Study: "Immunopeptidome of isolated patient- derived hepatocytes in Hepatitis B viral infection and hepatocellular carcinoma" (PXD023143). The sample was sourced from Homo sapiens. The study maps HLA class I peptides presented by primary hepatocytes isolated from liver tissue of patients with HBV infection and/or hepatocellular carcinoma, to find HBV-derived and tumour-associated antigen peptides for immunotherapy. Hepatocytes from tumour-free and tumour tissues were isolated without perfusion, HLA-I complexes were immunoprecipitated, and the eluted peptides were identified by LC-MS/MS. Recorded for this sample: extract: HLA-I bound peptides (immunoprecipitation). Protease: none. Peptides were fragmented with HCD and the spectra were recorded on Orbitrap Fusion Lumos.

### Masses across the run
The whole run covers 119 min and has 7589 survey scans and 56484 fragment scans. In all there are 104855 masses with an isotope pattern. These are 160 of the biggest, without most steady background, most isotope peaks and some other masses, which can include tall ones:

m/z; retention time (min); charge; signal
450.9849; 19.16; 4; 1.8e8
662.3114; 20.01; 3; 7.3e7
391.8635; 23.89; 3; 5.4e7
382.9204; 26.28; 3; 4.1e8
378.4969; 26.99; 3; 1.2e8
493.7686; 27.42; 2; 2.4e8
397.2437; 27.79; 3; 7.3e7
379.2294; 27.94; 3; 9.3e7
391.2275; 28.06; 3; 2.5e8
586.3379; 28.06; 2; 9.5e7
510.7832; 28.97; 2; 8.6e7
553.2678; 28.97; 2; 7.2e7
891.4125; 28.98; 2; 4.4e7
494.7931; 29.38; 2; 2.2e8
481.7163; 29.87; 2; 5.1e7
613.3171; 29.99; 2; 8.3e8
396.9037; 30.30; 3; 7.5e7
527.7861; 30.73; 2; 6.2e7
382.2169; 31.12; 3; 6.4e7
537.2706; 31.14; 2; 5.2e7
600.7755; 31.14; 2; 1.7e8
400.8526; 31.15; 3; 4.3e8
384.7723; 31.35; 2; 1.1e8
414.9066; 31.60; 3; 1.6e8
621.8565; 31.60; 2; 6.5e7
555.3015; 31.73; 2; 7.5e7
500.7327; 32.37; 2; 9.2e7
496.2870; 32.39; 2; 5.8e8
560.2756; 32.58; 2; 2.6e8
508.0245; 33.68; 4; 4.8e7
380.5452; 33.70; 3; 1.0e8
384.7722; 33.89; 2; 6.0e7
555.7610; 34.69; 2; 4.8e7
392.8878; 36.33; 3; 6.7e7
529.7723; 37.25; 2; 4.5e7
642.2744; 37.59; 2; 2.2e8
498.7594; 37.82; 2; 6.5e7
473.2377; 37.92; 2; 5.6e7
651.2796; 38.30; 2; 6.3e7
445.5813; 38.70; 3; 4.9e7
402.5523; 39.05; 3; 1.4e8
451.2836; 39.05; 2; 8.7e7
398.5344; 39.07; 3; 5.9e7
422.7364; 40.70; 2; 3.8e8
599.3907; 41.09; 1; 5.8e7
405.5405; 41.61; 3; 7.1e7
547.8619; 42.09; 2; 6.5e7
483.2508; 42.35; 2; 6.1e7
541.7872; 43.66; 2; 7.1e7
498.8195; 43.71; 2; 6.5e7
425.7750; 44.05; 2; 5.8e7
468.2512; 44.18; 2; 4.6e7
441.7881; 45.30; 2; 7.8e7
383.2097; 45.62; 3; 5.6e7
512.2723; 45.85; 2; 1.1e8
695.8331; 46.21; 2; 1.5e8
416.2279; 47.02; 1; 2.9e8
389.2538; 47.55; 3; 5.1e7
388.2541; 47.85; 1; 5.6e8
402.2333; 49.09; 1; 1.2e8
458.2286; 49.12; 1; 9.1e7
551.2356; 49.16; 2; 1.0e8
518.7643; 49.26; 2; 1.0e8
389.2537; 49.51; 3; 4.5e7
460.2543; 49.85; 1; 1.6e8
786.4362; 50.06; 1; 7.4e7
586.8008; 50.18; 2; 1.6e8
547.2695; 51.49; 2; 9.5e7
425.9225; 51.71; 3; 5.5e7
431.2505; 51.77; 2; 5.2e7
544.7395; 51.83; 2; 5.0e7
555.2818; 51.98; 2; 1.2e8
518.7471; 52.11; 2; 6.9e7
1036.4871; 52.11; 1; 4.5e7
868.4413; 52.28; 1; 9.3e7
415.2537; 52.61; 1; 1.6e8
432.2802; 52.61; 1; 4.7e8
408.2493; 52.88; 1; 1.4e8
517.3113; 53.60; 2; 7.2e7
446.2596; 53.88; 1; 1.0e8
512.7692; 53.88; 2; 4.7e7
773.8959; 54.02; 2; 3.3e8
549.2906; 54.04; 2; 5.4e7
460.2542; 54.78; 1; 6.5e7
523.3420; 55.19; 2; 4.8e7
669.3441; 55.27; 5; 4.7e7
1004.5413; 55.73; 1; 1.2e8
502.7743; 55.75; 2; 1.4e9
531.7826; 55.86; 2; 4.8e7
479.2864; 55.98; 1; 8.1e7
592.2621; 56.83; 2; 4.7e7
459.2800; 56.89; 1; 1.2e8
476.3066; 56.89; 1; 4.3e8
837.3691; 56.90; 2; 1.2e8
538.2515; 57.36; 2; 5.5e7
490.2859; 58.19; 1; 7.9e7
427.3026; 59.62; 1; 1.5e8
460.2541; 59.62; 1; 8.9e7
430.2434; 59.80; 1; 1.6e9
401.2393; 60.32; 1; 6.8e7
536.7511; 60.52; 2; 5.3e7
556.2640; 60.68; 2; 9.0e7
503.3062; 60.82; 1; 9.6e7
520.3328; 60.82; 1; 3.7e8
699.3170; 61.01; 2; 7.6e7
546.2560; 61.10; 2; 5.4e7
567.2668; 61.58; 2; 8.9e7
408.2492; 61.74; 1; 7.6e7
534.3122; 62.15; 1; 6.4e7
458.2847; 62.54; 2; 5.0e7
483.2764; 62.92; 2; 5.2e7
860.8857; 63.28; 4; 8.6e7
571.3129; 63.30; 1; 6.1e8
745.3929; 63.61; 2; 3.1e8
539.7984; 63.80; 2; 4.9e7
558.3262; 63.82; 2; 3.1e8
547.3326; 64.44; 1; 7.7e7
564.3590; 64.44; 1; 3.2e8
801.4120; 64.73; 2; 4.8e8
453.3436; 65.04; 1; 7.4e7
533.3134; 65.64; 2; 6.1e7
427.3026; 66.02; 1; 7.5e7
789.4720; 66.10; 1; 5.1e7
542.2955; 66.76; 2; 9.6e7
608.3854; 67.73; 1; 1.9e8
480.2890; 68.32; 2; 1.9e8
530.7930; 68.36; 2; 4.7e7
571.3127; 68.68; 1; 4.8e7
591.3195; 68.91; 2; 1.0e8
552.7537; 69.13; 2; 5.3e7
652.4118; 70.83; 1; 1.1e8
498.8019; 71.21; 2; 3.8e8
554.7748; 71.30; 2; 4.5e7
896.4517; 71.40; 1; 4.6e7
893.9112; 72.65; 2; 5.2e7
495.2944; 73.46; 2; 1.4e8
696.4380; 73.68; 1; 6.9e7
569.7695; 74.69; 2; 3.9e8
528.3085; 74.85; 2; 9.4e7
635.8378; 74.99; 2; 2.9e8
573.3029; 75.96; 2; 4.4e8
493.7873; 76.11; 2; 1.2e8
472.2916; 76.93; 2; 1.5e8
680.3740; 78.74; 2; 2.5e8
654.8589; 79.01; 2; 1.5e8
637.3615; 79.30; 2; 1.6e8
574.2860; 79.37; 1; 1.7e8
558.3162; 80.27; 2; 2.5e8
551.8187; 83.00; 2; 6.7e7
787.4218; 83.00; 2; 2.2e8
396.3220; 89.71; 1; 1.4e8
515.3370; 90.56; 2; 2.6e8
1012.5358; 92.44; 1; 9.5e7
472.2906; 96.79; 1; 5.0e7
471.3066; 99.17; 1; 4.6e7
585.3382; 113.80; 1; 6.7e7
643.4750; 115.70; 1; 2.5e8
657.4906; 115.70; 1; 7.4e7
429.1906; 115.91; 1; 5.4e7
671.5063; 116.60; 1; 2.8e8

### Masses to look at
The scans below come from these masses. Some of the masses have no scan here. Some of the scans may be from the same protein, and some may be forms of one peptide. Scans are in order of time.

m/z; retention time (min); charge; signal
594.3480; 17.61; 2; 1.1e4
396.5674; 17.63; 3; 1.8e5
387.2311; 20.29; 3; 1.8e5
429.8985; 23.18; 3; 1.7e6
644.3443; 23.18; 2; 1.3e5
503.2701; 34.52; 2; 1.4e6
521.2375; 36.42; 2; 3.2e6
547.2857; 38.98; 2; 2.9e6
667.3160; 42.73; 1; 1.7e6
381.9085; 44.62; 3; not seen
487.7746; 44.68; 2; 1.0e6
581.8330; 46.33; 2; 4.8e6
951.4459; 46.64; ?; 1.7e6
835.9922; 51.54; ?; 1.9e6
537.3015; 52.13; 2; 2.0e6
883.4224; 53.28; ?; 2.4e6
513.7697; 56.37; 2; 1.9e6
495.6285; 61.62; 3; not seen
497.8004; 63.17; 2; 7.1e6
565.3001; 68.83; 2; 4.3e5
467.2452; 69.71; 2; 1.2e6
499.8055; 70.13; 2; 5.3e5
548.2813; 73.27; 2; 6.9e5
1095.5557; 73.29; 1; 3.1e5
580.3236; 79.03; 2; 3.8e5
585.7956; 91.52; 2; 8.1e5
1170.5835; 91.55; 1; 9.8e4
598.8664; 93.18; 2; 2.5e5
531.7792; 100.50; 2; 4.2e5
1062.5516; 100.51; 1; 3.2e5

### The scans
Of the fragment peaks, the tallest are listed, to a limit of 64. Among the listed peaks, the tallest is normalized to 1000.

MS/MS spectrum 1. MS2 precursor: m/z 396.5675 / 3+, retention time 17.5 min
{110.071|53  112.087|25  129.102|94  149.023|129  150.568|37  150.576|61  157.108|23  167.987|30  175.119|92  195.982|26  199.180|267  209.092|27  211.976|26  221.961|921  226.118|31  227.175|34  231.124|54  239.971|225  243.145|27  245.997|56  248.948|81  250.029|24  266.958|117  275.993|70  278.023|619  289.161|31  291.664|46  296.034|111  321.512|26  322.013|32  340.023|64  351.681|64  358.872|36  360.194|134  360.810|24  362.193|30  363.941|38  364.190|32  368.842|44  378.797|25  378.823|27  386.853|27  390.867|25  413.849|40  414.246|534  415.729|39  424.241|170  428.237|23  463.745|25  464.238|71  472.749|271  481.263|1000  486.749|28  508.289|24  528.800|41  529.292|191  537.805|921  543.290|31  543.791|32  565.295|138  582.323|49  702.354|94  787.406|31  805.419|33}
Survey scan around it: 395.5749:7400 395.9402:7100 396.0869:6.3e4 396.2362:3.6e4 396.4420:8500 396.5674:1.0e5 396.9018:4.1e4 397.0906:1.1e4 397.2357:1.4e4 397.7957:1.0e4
Fragment ions: y7^2 481.263, y8^2 537.805, y7-NH3^2 472.749, a2 199.180, y8-NH3^2 529.292, y6^2 424.241, y4-NH3 565.295, y5^2 360.194, y5-NH3 702.354, y1 175.119, y5-NH3^2 351.681, H immonium 110.071, y4 582.323, y4^2 291.664, y6-NH3^2 415.729, y8^3 358.872, b2 227.175, y2 289.161, int(NK) 243.145, R-NH3 immonium 112.087, y1-H2O 157.108, y3-NH3 428.237
Peptide call: IINKHHRNR (confidence 99%)
Protein: Nuclear receptor subfamily 2 group C member 1 (NR2C1, P13056) (or a close relative)

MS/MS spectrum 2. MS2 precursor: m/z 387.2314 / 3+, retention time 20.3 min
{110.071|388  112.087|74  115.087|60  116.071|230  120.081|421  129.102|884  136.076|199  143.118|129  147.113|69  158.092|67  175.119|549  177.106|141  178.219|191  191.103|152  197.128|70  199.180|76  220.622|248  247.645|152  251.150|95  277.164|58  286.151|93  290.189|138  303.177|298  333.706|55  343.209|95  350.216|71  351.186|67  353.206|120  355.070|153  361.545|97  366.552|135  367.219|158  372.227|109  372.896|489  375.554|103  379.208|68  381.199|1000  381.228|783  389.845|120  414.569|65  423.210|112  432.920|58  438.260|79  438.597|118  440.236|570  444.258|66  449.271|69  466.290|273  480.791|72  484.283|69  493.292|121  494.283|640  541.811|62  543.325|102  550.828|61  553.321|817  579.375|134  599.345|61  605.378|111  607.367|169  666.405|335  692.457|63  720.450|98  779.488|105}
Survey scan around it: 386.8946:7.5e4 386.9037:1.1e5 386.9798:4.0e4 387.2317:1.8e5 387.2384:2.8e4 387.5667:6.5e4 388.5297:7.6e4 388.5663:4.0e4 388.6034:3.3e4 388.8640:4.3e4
Fragment ions: b3 381.199, y4 553.321, prec-H2O^3 381.228, b4 494.283, y3 440.236, y1 175.119, H immonium 110.071, y5 666.405, y2 303.177, a4 466.290, y3^2 220.622, b5 607.367, b4^2 247.645, b3^2 191.103, a5 579.375, b8^2 493.292, a3 353.206, y3-NH3 423.210, y6 779.488, b6 720.450, int(HL) 251.150, y2-NH3 286.151, R-NH3 immonium 112.087, b8-H2O^2 484.283, int(IHQ) 379.208, y1-NH3 158.092, a6 692.457, y4^2 277.164, y5^2 333.706
Peptide call: RSHLIIHQR (confidence 50%) or RSHLLIHQR (confidence 50%)
Protein: Zinc finger protein 7 (ZNF7, P17097) (or a close relative)

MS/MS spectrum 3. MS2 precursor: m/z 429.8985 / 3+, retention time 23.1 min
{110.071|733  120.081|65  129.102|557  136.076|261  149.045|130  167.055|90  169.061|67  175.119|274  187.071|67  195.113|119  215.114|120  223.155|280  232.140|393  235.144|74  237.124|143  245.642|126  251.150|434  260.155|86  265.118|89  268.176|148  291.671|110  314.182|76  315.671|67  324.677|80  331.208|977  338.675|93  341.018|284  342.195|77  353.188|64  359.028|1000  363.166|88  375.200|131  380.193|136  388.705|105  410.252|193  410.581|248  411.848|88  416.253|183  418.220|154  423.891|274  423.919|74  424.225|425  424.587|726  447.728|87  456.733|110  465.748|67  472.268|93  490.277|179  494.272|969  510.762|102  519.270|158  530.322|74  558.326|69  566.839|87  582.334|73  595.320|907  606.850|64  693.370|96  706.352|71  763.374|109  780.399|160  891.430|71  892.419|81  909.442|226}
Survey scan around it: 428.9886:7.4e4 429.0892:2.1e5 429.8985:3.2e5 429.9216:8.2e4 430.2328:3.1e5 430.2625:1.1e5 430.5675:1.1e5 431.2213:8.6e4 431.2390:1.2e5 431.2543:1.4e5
Fragment ions: y3 331.208, y4 494.272, y5 595.320, H immonium 110.071, b2 251.150, prec-NH3^3 424.225, y2 232.140, a2 223.155, prec-H2O^3 423.891, y1 175.119, Y immonium 136.076, y8 909.442, b4-H2O 490.277, y7 780.399, y9^2 519.270, int(TY-CO) 237.124, b4-H2O^2 245.642, y2-NH3 215.114, y7-NH3 763.374, b7-H2O^2 388.705, y9-NH3^2 510.762, b6 693.370, b6-NH3^2 338.675, int(TY) 265.118, y8-NH3 892.419, y3-NH3 314.182, y8-H2O 891.430, y6-NH3 706.352, int(EG) 187.071, int(EG-H2O) 169.061, y6-H2O^2 353.188
Peptide call: HLKEGQTYVGR (confidence 99%)
Protein: Kinesin-like protein KIF16B (KIF16B, Q96L93)

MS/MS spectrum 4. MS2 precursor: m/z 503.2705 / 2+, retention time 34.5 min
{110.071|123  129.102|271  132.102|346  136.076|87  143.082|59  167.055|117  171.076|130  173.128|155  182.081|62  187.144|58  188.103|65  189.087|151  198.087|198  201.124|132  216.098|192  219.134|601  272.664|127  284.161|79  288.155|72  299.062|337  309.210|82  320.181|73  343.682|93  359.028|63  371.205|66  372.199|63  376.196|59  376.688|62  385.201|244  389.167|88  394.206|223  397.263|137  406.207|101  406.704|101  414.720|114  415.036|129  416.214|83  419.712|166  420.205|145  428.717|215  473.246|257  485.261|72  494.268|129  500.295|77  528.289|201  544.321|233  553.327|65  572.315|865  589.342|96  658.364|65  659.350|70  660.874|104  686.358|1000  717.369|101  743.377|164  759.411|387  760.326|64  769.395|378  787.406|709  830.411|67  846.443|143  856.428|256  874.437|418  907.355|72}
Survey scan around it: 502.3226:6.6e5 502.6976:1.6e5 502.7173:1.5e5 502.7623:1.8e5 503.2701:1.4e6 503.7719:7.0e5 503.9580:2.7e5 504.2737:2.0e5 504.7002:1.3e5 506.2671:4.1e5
Fragment ions: b6 686.358, b5 572.315, b7 787.406, y2 219.134, b8 874.437, a7 759.411, b7-H2O 769.395, y1 132.102, b4 473.246, b8-H2O 856.428, b7-H2O^2 385.201, a5 544.321, b7^2 394.206, b8-H2O^2 428.717, int(NT-H2O) 198.087, int(NT) 216.098, int(TS) 189.087, a8 846.443, y2-H2O 201.124, int(TS-H2O) 171.076, prec-H2O^2 494.268, b6^2 343.682, y4-H2O 416.214, y3 320.181, a6 658.364, int(NT-CO) 188.103, b3 372.199
Peptide call: TRNTVNTSL (confidence 99%)
Protein: Coiled-coil domain-containing protein 66 (CCDC66, A2RUB6)

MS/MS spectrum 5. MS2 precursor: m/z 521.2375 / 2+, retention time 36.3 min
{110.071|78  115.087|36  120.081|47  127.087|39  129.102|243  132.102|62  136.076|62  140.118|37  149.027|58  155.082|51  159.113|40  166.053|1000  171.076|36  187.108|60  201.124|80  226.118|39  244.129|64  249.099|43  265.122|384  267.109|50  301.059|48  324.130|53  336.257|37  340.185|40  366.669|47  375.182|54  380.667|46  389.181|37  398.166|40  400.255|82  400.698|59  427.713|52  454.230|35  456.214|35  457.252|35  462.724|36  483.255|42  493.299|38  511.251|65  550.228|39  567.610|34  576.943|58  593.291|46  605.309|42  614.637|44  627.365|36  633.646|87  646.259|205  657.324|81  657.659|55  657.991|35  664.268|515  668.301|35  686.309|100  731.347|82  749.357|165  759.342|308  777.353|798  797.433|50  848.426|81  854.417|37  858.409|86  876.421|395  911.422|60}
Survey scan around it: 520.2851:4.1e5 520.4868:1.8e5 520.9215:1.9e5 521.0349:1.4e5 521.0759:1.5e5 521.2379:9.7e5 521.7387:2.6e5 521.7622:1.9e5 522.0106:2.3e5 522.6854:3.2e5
Fragment ions: y1 166.053, b7 777.353, b6 664.268, b8 876.421, y2 265.122, b7-H2O 759.342, b6-H2O 646.259, a7 749.357, b8-H2O 858.409, a8 848.426, y2-CH4SO 201.124, H immonium 110.071, b3 324.130, int(GP) 155.082, b2 267.109, b7-NH3^2 380.667, b2-H2O 249.099, int(GPEN) 398.166, int(GP-CO) 127.087, b5 550.228, b7^2 389.181, int(PENI) 454.230
Peptide call: EHGPENIVM[+15.9949] (confidence 99%)
Protein: Ras-related protein Rab-31 (RAB31, Q13636)

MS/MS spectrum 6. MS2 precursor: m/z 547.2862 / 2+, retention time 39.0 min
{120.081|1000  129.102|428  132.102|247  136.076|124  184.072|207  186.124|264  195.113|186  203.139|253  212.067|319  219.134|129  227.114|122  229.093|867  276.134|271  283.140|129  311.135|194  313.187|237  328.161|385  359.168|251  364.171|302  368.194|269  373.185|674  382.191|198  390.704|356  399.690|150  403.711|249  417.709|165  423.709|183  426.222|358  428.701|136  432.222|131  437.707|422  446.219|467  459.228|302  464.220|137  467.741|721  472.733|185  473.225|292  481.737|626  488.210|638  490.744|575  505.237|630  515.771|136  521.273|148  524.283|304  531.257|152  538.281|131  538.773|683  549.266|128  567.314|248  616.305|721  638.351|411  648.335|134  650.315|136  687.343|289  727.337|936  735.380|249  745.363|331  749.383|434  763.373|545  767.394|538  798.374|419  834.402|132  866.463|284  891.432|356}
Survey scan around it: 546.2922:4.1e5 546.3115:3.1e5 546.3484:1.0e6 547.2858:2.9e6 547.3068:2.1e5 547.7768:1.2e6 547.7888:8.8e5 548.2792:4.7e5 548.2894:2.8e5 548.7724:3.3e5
Fragment ions: F immonium 120.081, b5 616.305, prec-NH3^2 538.773, b6-H2O^2 373.185, b4 488.210, b8^2 481.737, b6 763.373, b7^2 446.219, b7-NH3^2 437.707, b7 891.432, b6-H2O 745.363, b8-NH3^2 473.225, y2 203.139, b3 359.168, a6 735.380, y1 132.102, y3-H2O 313.187, b6^2 382.191, b8-H2O^2 472.733, prec-H2O^2 538.281, b2-NH3 227.114
Peptide call: SRDEKFQAL (confidence 99%)
Protein: ATP-dependent RNA helicase DDX19A (DDX19A, Q9NUU7) (or a close relative)

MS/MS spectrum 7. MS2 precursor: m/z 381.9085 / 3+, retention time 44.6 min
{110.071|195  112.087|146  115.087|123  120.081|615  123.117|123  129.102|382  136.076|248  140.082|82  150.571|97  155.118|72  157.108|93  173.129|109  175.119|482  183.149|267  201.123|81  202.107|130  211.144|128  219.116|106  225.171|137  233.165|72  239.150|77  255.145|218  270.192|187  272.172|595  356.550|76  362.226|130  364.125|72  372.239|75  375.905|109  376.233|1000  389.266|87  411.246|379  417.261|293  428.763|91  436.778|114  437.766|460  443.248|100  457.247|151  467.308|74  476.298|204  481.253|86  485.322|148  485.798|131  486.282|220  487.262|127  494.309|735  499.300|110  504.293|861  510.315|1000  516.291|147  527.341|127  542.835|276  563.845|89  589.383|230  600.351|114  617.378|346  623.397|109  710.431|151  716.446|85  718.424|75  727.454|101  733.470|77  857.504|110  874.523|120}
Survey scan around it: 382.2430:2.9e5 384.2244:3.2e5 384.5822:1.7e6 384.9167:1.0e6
Fragment ions: prec-NH3^3 376.233, y4-NH3 510.315, b4 504.293, y8^2 494.309, F immonium 120.081, y2 272.172, y1 175.119, y7^2 437.766, y3-NH3 411.246, b5 617.378, b3 417.261, a5 589.383, b4-H2O 486.282, y2-NH3 255.145, b8-H2O^2 476.298, b2 270.192, y6-NH3 710.431, R-NH3 immonium 112.087, y8-NH3^2 485.798, y4 527.341, b4-NH3 487.262, y7 874.523, b7^2 436.778, b5-NH3 600.351, y7-NH3 857.504, y5-NH3 623.397, prec-H2O^3 375.905, int(SI-CO) 173.129, y6 727.454, y1-H2O 157.108, y7-H2O^2 428.763, a3 389.266, b6 716.446, int(SI) 201.123
Peptide call: RLFSIVRPR (confidence 99%)
Protein: 5'-3' exoribonuclease 2 (XRN2, Q9H0D6)

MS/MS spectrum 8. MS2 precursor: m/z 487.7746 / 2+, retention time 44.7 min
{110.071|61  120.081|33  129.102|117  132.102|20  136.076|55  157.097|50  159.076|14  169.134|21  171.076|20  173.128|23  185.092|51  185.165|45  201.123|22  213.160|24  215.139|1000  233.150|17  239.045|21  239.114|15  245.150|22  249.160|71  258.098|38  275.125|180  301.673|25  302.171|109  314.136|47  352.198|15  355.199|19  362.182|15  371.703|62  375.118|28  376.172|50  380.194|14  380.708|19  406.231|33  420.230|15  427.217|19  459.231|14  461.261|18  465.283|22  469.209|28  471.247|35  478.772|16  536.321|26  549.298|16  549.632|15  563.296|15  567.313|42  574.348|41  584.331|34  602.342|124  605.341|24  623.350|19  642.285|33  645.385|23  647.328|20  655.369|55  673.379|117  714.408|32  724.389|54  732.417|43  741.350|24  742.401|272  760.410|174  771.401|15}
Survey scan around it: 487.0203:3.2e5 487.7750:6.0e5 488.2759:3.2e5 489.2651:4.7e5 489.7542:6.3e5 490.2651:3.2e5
Fragment ions: y2 215.139, b7-H2O 742.401, b2 275.125, b7 760.410, b5 602.342, b6 673.379, y3 302.171, b7-H2O^2 371.703, H immonium 110.071, b6-H2O 655.369, int(SP) 185.092, b3 376.172, int(SP-CO) 157.097, a7 732.417, a5 574.348, b4-H2O 471.247, b5-H2O 584.331, b5^2 301.673, a6 645.385, int(HTLL) 465.283, b7^2 380.708, y4-H2O 355.199, prec-H2O^2 478.772, b8-H2O^2 420.230, int(HTL) 352.198, int(HT) 239.114, int(AS) 159.076
Peptide call: HHTLLASPV (confidence 85%) or anything else (confidence 15%)

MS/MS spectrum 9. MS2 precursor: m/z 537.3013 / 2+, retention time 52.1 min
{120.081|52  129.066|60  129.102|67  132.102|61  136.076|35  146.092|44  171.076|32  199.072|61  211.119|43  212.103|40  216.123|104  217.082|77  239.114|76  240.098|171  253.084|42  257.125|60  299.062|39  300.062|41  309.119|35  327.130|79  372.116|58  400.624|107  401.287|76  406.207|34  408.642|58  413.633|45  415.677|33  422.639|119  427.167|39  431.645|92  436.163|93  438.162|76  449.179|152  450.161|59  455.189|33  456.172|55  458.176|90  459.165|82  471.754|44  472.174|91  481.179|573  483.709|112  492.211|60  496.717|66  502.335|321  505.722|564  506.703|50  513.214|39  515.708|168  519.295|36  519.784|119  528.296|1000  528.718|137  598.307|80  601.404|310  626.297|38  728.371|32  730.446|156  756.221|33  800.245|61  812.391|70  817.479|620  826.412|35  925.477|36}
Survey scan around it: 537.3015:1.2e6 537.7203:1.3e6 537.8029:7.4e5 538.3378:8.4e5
Fragment ions: prec-H2O^2 528.296, y7 817.479, y4 502.335, y5 601.404, b2-NH3 240.098, y6 730.446, b3-NH3 327.130, int(SE) 217.082, b2-H2O 239.114, y3 401.287, b7-NH3 812.391, y1 132.102, int(SE-H2O) 199.072, b2 257.125, b4-NH3 456.172, b8^2 471.754, b8-NH3 925.477, b7-H2O^2 406.207, b4-H2O 455.189
Peptide call: QQSEVTRIL (confidence 99%)
Protein: SH3 domain-binding glutamic acid-rich-like protein 3 (SH3BGRL3, Q9H299)

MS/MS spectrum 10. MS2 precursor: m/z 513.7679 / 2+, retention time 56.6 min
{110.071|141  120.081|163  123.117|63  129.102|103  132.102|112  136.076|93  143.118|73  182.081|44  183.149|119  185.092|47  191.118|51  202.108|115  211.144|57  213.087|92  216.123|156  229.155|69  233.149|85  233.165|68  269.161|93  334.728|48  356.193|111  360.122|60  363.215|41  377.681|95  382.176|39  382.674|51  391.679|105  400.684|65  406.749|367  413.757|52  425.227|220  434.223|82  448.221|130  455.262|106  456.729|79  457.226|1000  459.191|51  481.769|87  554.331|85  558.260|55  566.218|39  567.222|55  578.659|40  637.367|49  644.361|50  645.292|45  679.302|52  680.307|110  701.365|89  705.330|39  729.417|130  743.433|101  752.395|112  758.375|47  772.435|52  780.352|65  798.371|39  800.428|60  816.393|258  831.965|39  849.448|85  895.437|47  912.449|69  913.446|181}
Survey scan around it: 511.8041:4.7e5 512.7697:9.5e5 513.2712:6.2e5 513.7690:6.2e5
Fragment ions: y8^2 457.226, y7 816.393, y8-CH4SO^2 425.227, y8 913.446, H immonium 110.071, b8^2 448.221, a2 183.149, y1 132.102, y7-CH4SO 752.395, y3 356.193, y4 455.262, y2 269.161, int(PD) 213.087, y6 701.365, prec-CH4SO^2 481.769, y8-CH4SO 849.448, y5 554.331, int(PDM[+15.9949]) 360.122, b2 211.144, int(PDM[+15.9949]VV) 558.260, int(PDM[+15.9949]V) 459.191, y6-CH4SO 637.367, int(PD-CO) 185.092, b7 758.375, b8 895.437, int(PDM[+15.9949]VVS) 645.292
Peptide call: LPDM[+15.9949]VVSHL (confidence 99%)
Protein: Protein NDRG1 (NDRG1, Q92597)

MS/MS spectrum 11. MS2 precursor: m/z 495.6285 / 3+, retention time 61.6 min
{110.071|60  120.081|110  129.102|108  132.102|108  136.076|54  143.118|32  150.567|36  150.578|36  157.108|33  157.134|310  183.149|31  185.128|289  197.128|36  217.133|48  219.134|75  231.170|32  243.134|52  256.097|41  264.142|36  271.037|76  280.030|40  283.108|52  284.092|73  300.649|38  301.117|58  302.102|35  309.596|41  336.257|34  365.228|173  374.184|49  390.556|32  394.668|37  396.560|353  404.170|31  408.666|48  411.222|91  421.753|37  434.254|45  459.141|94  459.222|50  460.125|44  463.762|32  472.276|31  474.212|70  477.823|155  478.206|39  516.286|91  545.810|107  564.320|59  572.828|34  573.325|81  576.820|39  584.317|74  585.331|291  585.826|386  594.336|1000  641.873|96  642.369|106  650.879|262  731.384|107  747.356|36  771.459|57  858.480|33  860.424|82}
Fragment ions: y9^2 594.336, y9-NH3^2 585.826, y9^3 396.560, a2 157.134, y9-H2O^2 585.331, b2 185.128, y10^2 650.879, y5^2 365.228, F immonium 120.081, y8^2 545.810, y10-NH3^2 642.369, y10-H2O^2 641.873, int(PFVD) 459.222, y10^3 434.254, y1-H2O 157.108, y7-NH3^2 463.762, y7^2 472.276
Peptide call: ALLPFVDERRLR (confidence 90%)
Protein: 5'-3' exoribonuclease 2 (XRN2, Q9H0D6)

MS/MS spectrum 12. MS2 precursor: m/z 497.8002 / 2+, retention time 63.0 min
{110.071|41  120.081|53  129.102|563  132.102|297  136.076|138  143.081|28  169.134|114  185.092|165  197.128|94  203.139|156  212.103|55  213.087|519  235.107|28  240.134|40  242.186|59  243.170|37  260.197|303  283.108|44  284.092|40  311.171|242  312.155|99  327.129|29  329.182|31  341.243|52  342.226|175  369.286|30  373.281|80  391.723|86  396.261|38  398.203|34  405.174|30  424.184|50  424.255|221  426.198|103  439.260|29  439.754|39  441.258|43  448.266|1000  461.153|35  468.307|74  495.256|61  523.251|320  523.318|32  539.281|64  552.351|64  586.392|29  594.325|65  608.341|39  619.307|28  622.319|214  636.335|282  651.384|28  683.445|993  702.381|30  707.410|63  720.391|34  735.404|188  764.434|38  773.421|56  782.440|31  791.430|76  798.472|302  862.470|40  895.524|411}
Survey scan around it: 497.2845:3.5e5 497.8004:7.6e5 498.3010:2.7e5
Fragment ions: y8^2 448.266, y6 683.445, int(PD) 213.087, y8 895.524, b5 523.251, y2 260.197, y7 798.472, y1 132.102, int(PDPNVI) 636.335, int(PNV) 311.171, int(PNVI) 424.255, b6 622.319, b7 735.404, y6^2 342.226, int(PD-CO) 185.092, a2 169.134, int(DPNV) 426.198, b3 312.155, b2 197.128, y3 373.281, a6 594.325, int(PNVIK) 552.351, a7 707.410, a5 495.256, y2-H2O 242.186, int(PN) 212.103, int(PDPN) 424.184, y8-NH3^2 439.754, y2-NH3 243.170, y8-H2O^2 439.260, int(DPN) 327.129, y5 586.392
Peptide call: VPDPNVIKL (confidence 99%)
Protein: ATP-dependent RNA helicase DDX19A (DDX19A, Q9NUU7) (or a close relative)

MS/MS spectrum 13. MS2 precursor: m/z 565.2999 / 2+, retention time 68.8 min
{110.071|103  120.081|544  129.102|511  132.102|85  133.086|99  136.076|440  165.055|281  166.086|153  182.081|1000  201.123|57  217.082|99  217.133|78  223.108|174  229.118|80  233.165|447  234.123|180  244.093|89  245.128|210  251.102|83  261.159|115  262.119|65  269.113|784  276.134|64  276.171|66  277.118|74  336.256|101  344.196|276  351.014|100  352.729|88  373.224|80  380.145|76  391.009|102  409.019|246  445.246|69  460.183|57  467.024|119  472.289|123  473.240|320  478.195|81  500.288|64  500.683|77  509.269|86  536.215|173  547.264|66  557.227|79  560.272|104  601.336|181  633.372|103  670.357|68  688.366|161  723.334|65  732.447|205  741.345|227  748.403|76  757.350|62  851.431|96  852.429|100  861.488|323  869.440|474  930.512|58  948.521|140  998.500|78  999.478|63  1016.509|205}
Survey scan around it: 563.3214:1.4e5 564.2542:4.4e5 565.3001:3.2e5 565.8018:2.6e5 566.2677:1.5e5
Fragment ions: y1 182.081, y2 269.113, F immonium 120.081, y7 869.440, a2 233.165, Y immonium 136.076, b7 861.488, int(PFVE) 473.240, int(PFV) 344.196, y6 741.345, int(PF) 245.128, b6 732.447, y8 1016.509, b8 948.521, int(KPFV) 472.289, b2 261.159, int(PFVES) 560.272, b5 633.372, y7-H2O M+1 852.429, int(ES) 217.082, y7-H2O 851.431, y2-H2O 251.102, int(FKP) 373.224, int(VE) 229.118, y8-H2O 998.500, int(PF-CO) 217.133, y3-H2O 380.145, int(FK) 276.171, y6-H2O 723.334, y8-NH3 999.478, b8-H2O 930.512, int(VE-CO) 201.123
Peptide call: LFKPFVESY (confidence 99%)
Protein: Dihydroxyacetone phosphate acyltransferase (GNPAT, O15228)

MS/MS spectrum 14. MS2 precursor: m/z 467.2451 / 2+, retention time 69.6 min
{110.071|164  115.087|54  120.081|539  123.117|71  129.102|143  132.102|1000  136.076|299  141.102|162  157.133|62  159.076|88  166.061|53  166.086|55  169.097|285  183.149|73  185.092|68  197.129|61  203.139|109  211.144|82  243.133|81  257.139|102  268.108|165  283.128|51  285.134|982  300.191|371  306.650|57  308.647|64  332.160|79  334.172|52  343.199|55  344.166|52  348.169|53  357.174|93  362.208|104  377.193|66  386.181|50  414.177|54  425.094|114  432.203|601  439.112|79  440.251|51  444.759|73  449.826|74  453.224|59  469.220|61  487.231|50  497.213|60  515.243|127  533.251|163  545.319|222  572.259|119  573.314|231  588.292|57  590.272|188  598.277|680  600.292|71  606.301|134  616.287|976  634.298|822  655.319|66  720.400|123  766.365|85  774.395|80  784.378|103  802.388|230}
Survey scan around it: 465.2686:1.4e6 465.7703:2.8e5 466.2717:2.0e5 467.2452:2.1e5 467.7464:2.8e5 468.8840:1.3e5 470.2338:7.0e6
Fragment ions: y1 132.102, b2 285.134, b5-H2O 616.287, b5 634.298, b3 432.203, F immonium 120.081, y3 300.191, int(PA) 169.097, b7 802.388, H immonium 110.071, b4 533.251, int(PA-CO) 141.102, a5 606.301, b4-H2O 515.243, y2 203.139, b7-H2O 784.378, a2 257.139, b6-H2O^2 357.174, a7 774.395, b5-H2O^2 308.647, int(HFT) 386.181, int(HFTT) 487.231
Peptide call: FHFTTPAL (confidence 99%)
Protein: Cytoplasmic dynein 1 light intermediate chain 2 (DYNC1LI2, O43237)

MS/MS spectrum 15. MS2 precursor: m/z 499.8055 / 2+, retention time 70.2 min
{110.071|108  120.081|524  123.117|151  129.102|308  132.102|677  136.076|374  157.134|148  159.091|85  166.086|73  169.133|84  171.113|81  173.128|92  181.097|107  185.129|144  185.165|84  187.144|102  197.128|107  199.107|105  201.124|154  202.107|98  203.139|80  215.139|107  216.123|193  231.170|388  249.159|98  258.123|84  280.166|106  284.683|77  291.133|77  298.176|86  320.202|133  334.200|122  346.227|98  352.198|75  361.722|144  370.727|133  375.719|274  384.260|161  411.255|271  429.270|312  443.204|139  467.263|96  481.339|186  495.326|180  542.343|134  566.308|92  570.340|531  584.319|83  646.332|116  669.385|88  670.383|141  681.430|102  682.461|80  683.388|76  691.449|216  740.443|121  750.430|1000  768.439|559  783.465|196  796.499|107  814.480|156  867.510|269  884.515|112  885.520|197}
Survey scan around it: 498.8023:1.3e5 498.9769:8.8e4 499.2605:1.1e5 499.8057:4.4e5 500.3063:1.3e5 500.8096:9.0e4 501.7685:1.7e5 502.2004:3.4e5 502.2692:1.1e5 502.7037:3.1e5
Fragment ions: b7-H2O 750.430, y1 132.102, b7 768.439, b5 570.340, y2 231.170, y4 429.270, b7-H2O^2 375.719, b8 867.510, y8 885.520, b4 384.260, y7 814.480, int(TV) 201.124, a2 157.134, b2 185.129, a5 542.343, b6^2 334.200, a7 740.443, int(PT-H2O) 181.097, int(PTV-H2O) 280.166, int(PT) 199.107, int(TV-CO) 173.128, int(PTV) 298.176, W immonium 159.091, int(AW) 258.123, int(PT-CO) 171.113
Peptide call: LAKAWPTVL (confidence 99%)
Protein: Succinate dehydrogenase [ubiquinone] flavoprotein subunit, mitochondrial (SDHA, P31040)

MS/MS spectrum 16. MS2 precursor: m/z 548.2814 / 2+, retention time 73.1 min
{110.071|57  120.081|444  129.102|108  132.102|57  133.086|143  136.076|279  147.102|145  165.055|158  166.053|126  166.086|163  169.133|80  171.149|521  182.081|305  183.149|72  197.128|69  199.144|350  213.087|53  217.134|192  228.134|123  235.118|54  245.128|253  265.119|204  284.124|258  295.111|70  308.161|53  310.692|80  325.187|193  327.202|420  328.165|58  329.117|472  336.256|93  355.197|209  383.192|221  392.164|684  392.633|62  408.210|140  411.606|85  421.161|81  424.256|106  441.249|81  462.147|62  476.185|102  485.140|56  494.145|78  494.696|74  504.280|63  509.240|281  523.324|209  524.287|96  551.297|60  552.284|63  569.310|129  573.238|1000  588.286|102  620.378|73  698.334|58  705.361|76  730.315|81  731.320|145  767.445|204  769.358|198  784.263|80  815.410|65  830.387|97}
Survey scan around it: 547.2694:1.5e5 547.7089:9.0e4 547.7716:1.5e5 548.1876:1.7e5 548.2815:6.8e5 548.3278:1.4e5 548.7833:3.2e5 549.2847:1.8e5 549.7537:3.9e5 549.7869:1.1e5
Fragment ions: y4 573.238, int(PFM[+15.9949]) 392.164, a2 171.149, y2 329.117, F immonium 120.081, b3 327.202, b2 199.144, y1 182.081, y4-CH4SO 509.240, Y immonium 136.076, int(PF) 245.128, b5 523.324, b7 767.445, y2-CH4SO 265.119, y6 769.358, int(VQP) 325.187, int(PF-CO) 217.134, int(VQ) 228.134, b4 424.256, int(PVPFM[+15.9949]) 588.286, y3 476.185, int(PVPF) 441.249, int(PV-CO) 169.133, y6-CH4SO 705.361, b6 620.378, int(FM[+15.9949]) 295.111, int(PV) 197.128
Peptide call: VVQPVPFM[+15.9949]Y (confidence 99%)
Protein: Krueppel-like factor 3 (KLF3, P57682)

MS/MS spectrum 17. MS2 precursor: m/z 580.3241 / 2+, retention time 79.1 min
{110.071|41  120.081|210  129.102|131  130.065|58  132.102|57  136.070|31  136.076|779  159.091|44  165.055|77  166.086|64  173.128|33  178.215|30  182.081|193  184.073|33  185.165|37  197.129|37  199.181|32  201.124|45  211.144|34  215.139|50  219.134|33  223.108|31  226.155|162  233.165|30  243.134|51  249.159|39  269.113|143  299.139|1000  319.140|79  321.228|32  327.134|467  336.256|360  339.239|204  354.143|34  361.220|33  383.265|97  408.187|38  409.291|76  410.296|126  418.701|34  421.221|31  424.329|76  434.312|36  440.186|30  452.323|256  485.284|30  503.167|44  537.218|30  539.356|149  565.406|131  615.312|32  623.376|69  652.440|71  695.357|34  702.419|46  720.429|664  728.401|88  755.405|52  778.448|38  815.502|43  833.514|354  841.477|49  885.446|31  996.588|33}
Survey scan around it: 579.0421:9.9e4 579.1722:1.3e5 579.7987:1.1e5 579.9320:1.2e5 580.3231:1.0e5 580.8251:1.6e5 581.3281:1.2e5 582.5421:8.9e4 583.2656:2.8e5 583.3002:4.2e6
Fragment ions: a2 299.139, Y immonium 136.076, y6 720.429, b2 327.134, y7 833.514, int(LPKL) 452.323, int(LPK) 339.239, y1 182.081, int(PK) 226.155, int(PKLLS) 539.356, y2 269.113, y5 623.376, y6-H2O 702.419, int(LS) 201.124, y7-H2O 815.502, b6 778.448, int(LP) 211.144, int(LS-CO) 173.128
Peptide call: YYLPKLLSY (confidence 99%)
Protein: tRNA (32-2'-O)-methyltransferase regulator THADA (THADA, Q6YHU6)

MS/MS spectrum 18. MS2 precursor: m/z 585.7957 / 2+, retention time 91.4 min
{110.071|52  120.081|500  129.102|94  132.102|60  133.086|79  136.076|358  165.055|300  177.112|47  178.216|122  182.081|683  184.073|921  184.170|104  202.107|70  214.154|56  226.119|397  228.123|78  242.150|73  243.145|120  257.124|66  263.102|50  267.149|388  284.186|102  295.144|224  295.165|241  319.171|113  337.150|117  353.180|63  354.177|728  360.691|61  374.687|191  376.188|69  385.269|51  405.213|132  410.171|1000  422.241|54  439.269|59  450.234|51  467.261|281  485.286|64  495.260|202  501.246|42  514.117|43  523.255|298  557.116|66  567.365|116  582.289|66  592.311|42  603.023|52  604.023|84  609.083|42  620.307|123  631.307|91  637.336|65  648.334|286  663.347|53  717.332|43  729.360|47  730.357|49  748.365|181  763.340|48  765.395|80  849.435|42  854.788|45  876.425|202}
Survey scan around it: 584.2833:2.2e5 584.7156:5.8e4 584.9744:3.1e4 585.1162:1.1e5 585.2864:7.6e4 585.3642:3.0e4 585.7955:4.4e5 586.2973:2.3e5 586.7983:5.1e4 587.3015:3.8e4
Fragment ions: b3 410.171, int(PQQ) 354.177, y1 182.081, F immonium 120.081, int(PQ) 226.119, a2 267.149, Y immonium 136.076, b4 523.255, y5 648.334, int(LPQQ) 467.261, y2 295.165, b2 295.144, b7 876.425, a4 495.260, b6 748.365, y3-H2O 405.213, b5 620.307, y5-NH3 631.307, int(QL) 242.150, int(FDL) 376.188, int(QQ) 257.124, int(QL-CO) 214.154, int(FD) 263.102, b6-H2O 730.357, a5 592.311
Peptide call: FFDLPQQLY (confidence 99%)
Protein: Zinc finger protein 222 (ZNF222, Q9UK12)

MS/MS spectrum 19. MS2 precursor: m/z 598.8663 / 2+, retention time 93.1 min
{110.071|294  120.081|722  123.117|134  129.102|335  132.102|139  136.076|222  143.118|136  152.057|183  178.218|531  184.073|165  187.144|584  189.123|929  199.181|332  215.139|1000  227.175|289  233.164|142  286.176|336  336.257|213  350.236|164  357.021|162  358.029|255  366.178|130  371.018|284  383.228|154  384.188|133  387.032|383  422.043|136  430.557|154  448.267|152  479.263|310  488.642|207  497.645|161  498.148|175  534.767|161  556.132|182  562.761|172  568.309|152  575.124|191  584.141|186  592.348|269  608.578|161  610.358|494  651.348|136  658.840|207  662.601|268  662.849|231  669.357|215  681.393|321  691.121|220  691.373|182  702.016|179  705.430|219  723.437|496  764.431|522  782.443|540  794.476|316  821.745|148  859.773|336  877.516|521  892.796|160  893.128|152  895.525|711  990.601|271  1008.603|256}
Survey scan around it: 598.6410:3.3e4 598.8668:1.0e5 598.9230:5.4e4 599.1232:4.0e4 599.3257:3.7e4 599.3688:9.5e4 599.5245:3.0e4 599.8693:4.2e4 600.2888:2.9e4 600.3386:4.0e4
Fragment ions: b2 215.139, y2 189.123, b10 895.525, a2 187.144, b9 782.443, b9-H2O 764.431, b10-H2O 877.516, b3 286.176, b11-H2O 990.601, b11 1008.603, b8 669.357, b4 383.228, b7 568.309, b8-H2O 651.348, int(PAGGT) 384.188
Peptide call: TLAPAGGTLLLLG (confidence 99%)
Protein: Transmembrane protein 256 (TMEM256, Q8N2U0)

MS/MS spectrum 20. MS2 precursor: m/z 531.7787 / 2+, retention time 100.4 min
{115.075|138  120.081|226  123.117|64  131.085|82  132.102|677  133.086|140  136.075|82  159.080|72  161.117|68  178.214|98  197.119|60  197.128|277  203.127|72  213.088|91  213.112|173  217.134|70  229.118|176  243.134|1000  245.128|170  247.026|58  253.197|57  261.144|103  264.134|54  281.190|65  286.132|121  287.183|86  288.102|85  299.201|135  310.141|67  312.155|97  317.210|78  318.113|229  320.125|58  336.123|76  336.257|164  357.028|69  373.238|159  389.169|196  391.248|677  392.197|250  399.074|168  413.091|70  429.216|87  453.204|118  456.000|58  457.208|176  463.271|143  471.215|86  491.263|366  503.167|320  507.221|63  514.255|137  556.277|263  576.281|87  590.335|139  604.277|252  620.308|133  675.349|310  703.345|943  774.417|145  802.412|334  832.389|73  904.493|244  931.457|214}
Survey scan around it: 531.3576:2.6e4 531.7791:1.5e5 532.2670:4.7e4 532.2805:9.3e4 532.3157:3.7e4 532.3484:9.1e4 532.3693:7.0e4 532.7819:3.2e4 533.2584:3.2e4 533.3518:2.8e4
Fragment ions: y2-H2O 243.134, b6 703.345, y1 132.102, int(PFFV) 491.263, b7 802.412, a6 675.349, b2 197.128, b5 556.277, int(PDPFF) 604.277, int(PFF) 392.197, F immonium 120.081, b8 931.457, int(PDPF) 457.208, a7 774.417, int(PFFVE) 620.308, y2 261.144, b3 312.155, int(PDP) 310.141, int(DPFF) 507.221
Peptide call: VPDPFFVEL (confidence 99%)
Protein: tRNA (32-2'-O)-methyltransferase regulator THADA (THADA, Q6YHU6)

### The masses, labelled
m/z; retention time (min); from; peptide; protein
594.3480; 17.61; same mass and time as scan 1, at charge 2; IINKHHRNR; NR2C1 (or a close relative)
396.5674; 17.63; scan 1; IINKHHRNR; NR2C1 (or a close relative)
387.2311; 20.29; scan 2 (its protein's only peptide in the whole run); RSHLIIHQR (I or L uncertain); ZNF7 (or a close relative) (rests on one peptide)
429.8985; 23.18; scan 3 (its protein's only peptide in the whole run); HLKEGQTYVGR; KIF16B (rests on one peptide)
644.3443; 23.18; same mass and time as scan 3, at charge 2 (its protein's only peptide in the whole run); HLKEGQTYVGR; KIF16B (rests on one peptide)
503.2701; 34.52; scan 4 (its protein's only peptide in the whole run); TRNTVNTSL; CCDC66 (rests on one peptide)
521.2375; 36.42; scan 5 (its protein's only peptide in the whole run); EHGPENIVM[+15.9949]; RAB31 (rests on one peptide)
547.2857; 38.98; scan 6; SRDEKFQAL; DDX19A (or a close relative)
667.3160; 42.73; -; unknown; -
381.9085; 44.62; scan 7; RLFSIVRPR; XRN2
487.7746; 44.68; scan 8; HHTLLASPV; -
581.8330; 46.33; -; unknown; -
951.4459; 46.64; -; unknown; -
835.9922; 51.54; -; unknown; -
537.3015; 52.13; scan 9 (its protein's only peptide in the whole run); QQSEVTRIL; SH3BGRL3 (rests on one peptide)
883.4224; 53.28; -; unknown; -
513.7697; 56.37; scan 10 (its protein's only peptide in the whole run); LPDM[+15.9949]VVSHL; NDRG1 (rests on one peptide)
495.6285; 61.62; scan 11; ALLPFVDERRLR; XRN2
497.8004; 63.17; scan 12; VPDPNVIKL; DDX19A (or a close relative)
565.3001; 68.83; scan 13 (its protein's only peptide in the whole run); LFKPFVESY; GNPAT (rests on one peptide)
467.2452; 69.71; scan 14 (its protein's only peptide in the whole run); FHFTTPAL; DYNC1LI2 (rests on one peptide)
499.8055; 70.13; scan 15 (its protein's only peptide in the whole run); LAKAWPTVL; SDHA (rests on one peptide)
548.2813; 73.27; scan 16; VVQPVPFM[+15.9949]Y; KLF3
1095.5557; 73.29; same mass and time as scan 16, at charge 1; VVQPVPFM[+15.9949]Y; KLF3
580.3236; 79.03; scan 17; YYLPKLLSY; THADA
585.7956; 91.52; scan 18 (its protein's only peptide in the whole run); FFDLPQQLY; ZNF222 (rests on one peptide)
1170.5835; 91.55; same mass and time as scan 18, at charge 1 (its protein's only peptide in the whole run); FFDLPQQLY; ZNF222 (rests on one peptide)
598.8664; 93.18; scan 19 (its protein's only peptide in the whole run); TLAPAGGTLLLLG; TMEM256 (rests on one peptide)
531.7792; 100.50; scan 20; VPDPFFVEL; THADA
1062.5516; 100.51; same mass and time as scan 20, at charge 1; VPDPFFVEL; THADA

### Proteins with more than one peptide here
- Scans 6 and 12: 2 peptides of ATP-dependent RNA helicase DDX19A (DDX19A, Q9NUU7). These scans cover residues 288-296 and 315-323 of its 478 residues. Each could also come from a close relative.
- Scans 7 and 11: 2 peptides of 5'-3' exoribonuclease 2 (XRN2, Q9H0D6). These scans cover residues 87-95 and 648-659 of its 950 residues.
- Scans 17 and 20: 2 peptides of tRNA (32-2'-O)-methyltransferase regulator THADA (THADA, Q6YHU6). These scans cover residues 432-440 and 548-556 of its 1953 residues.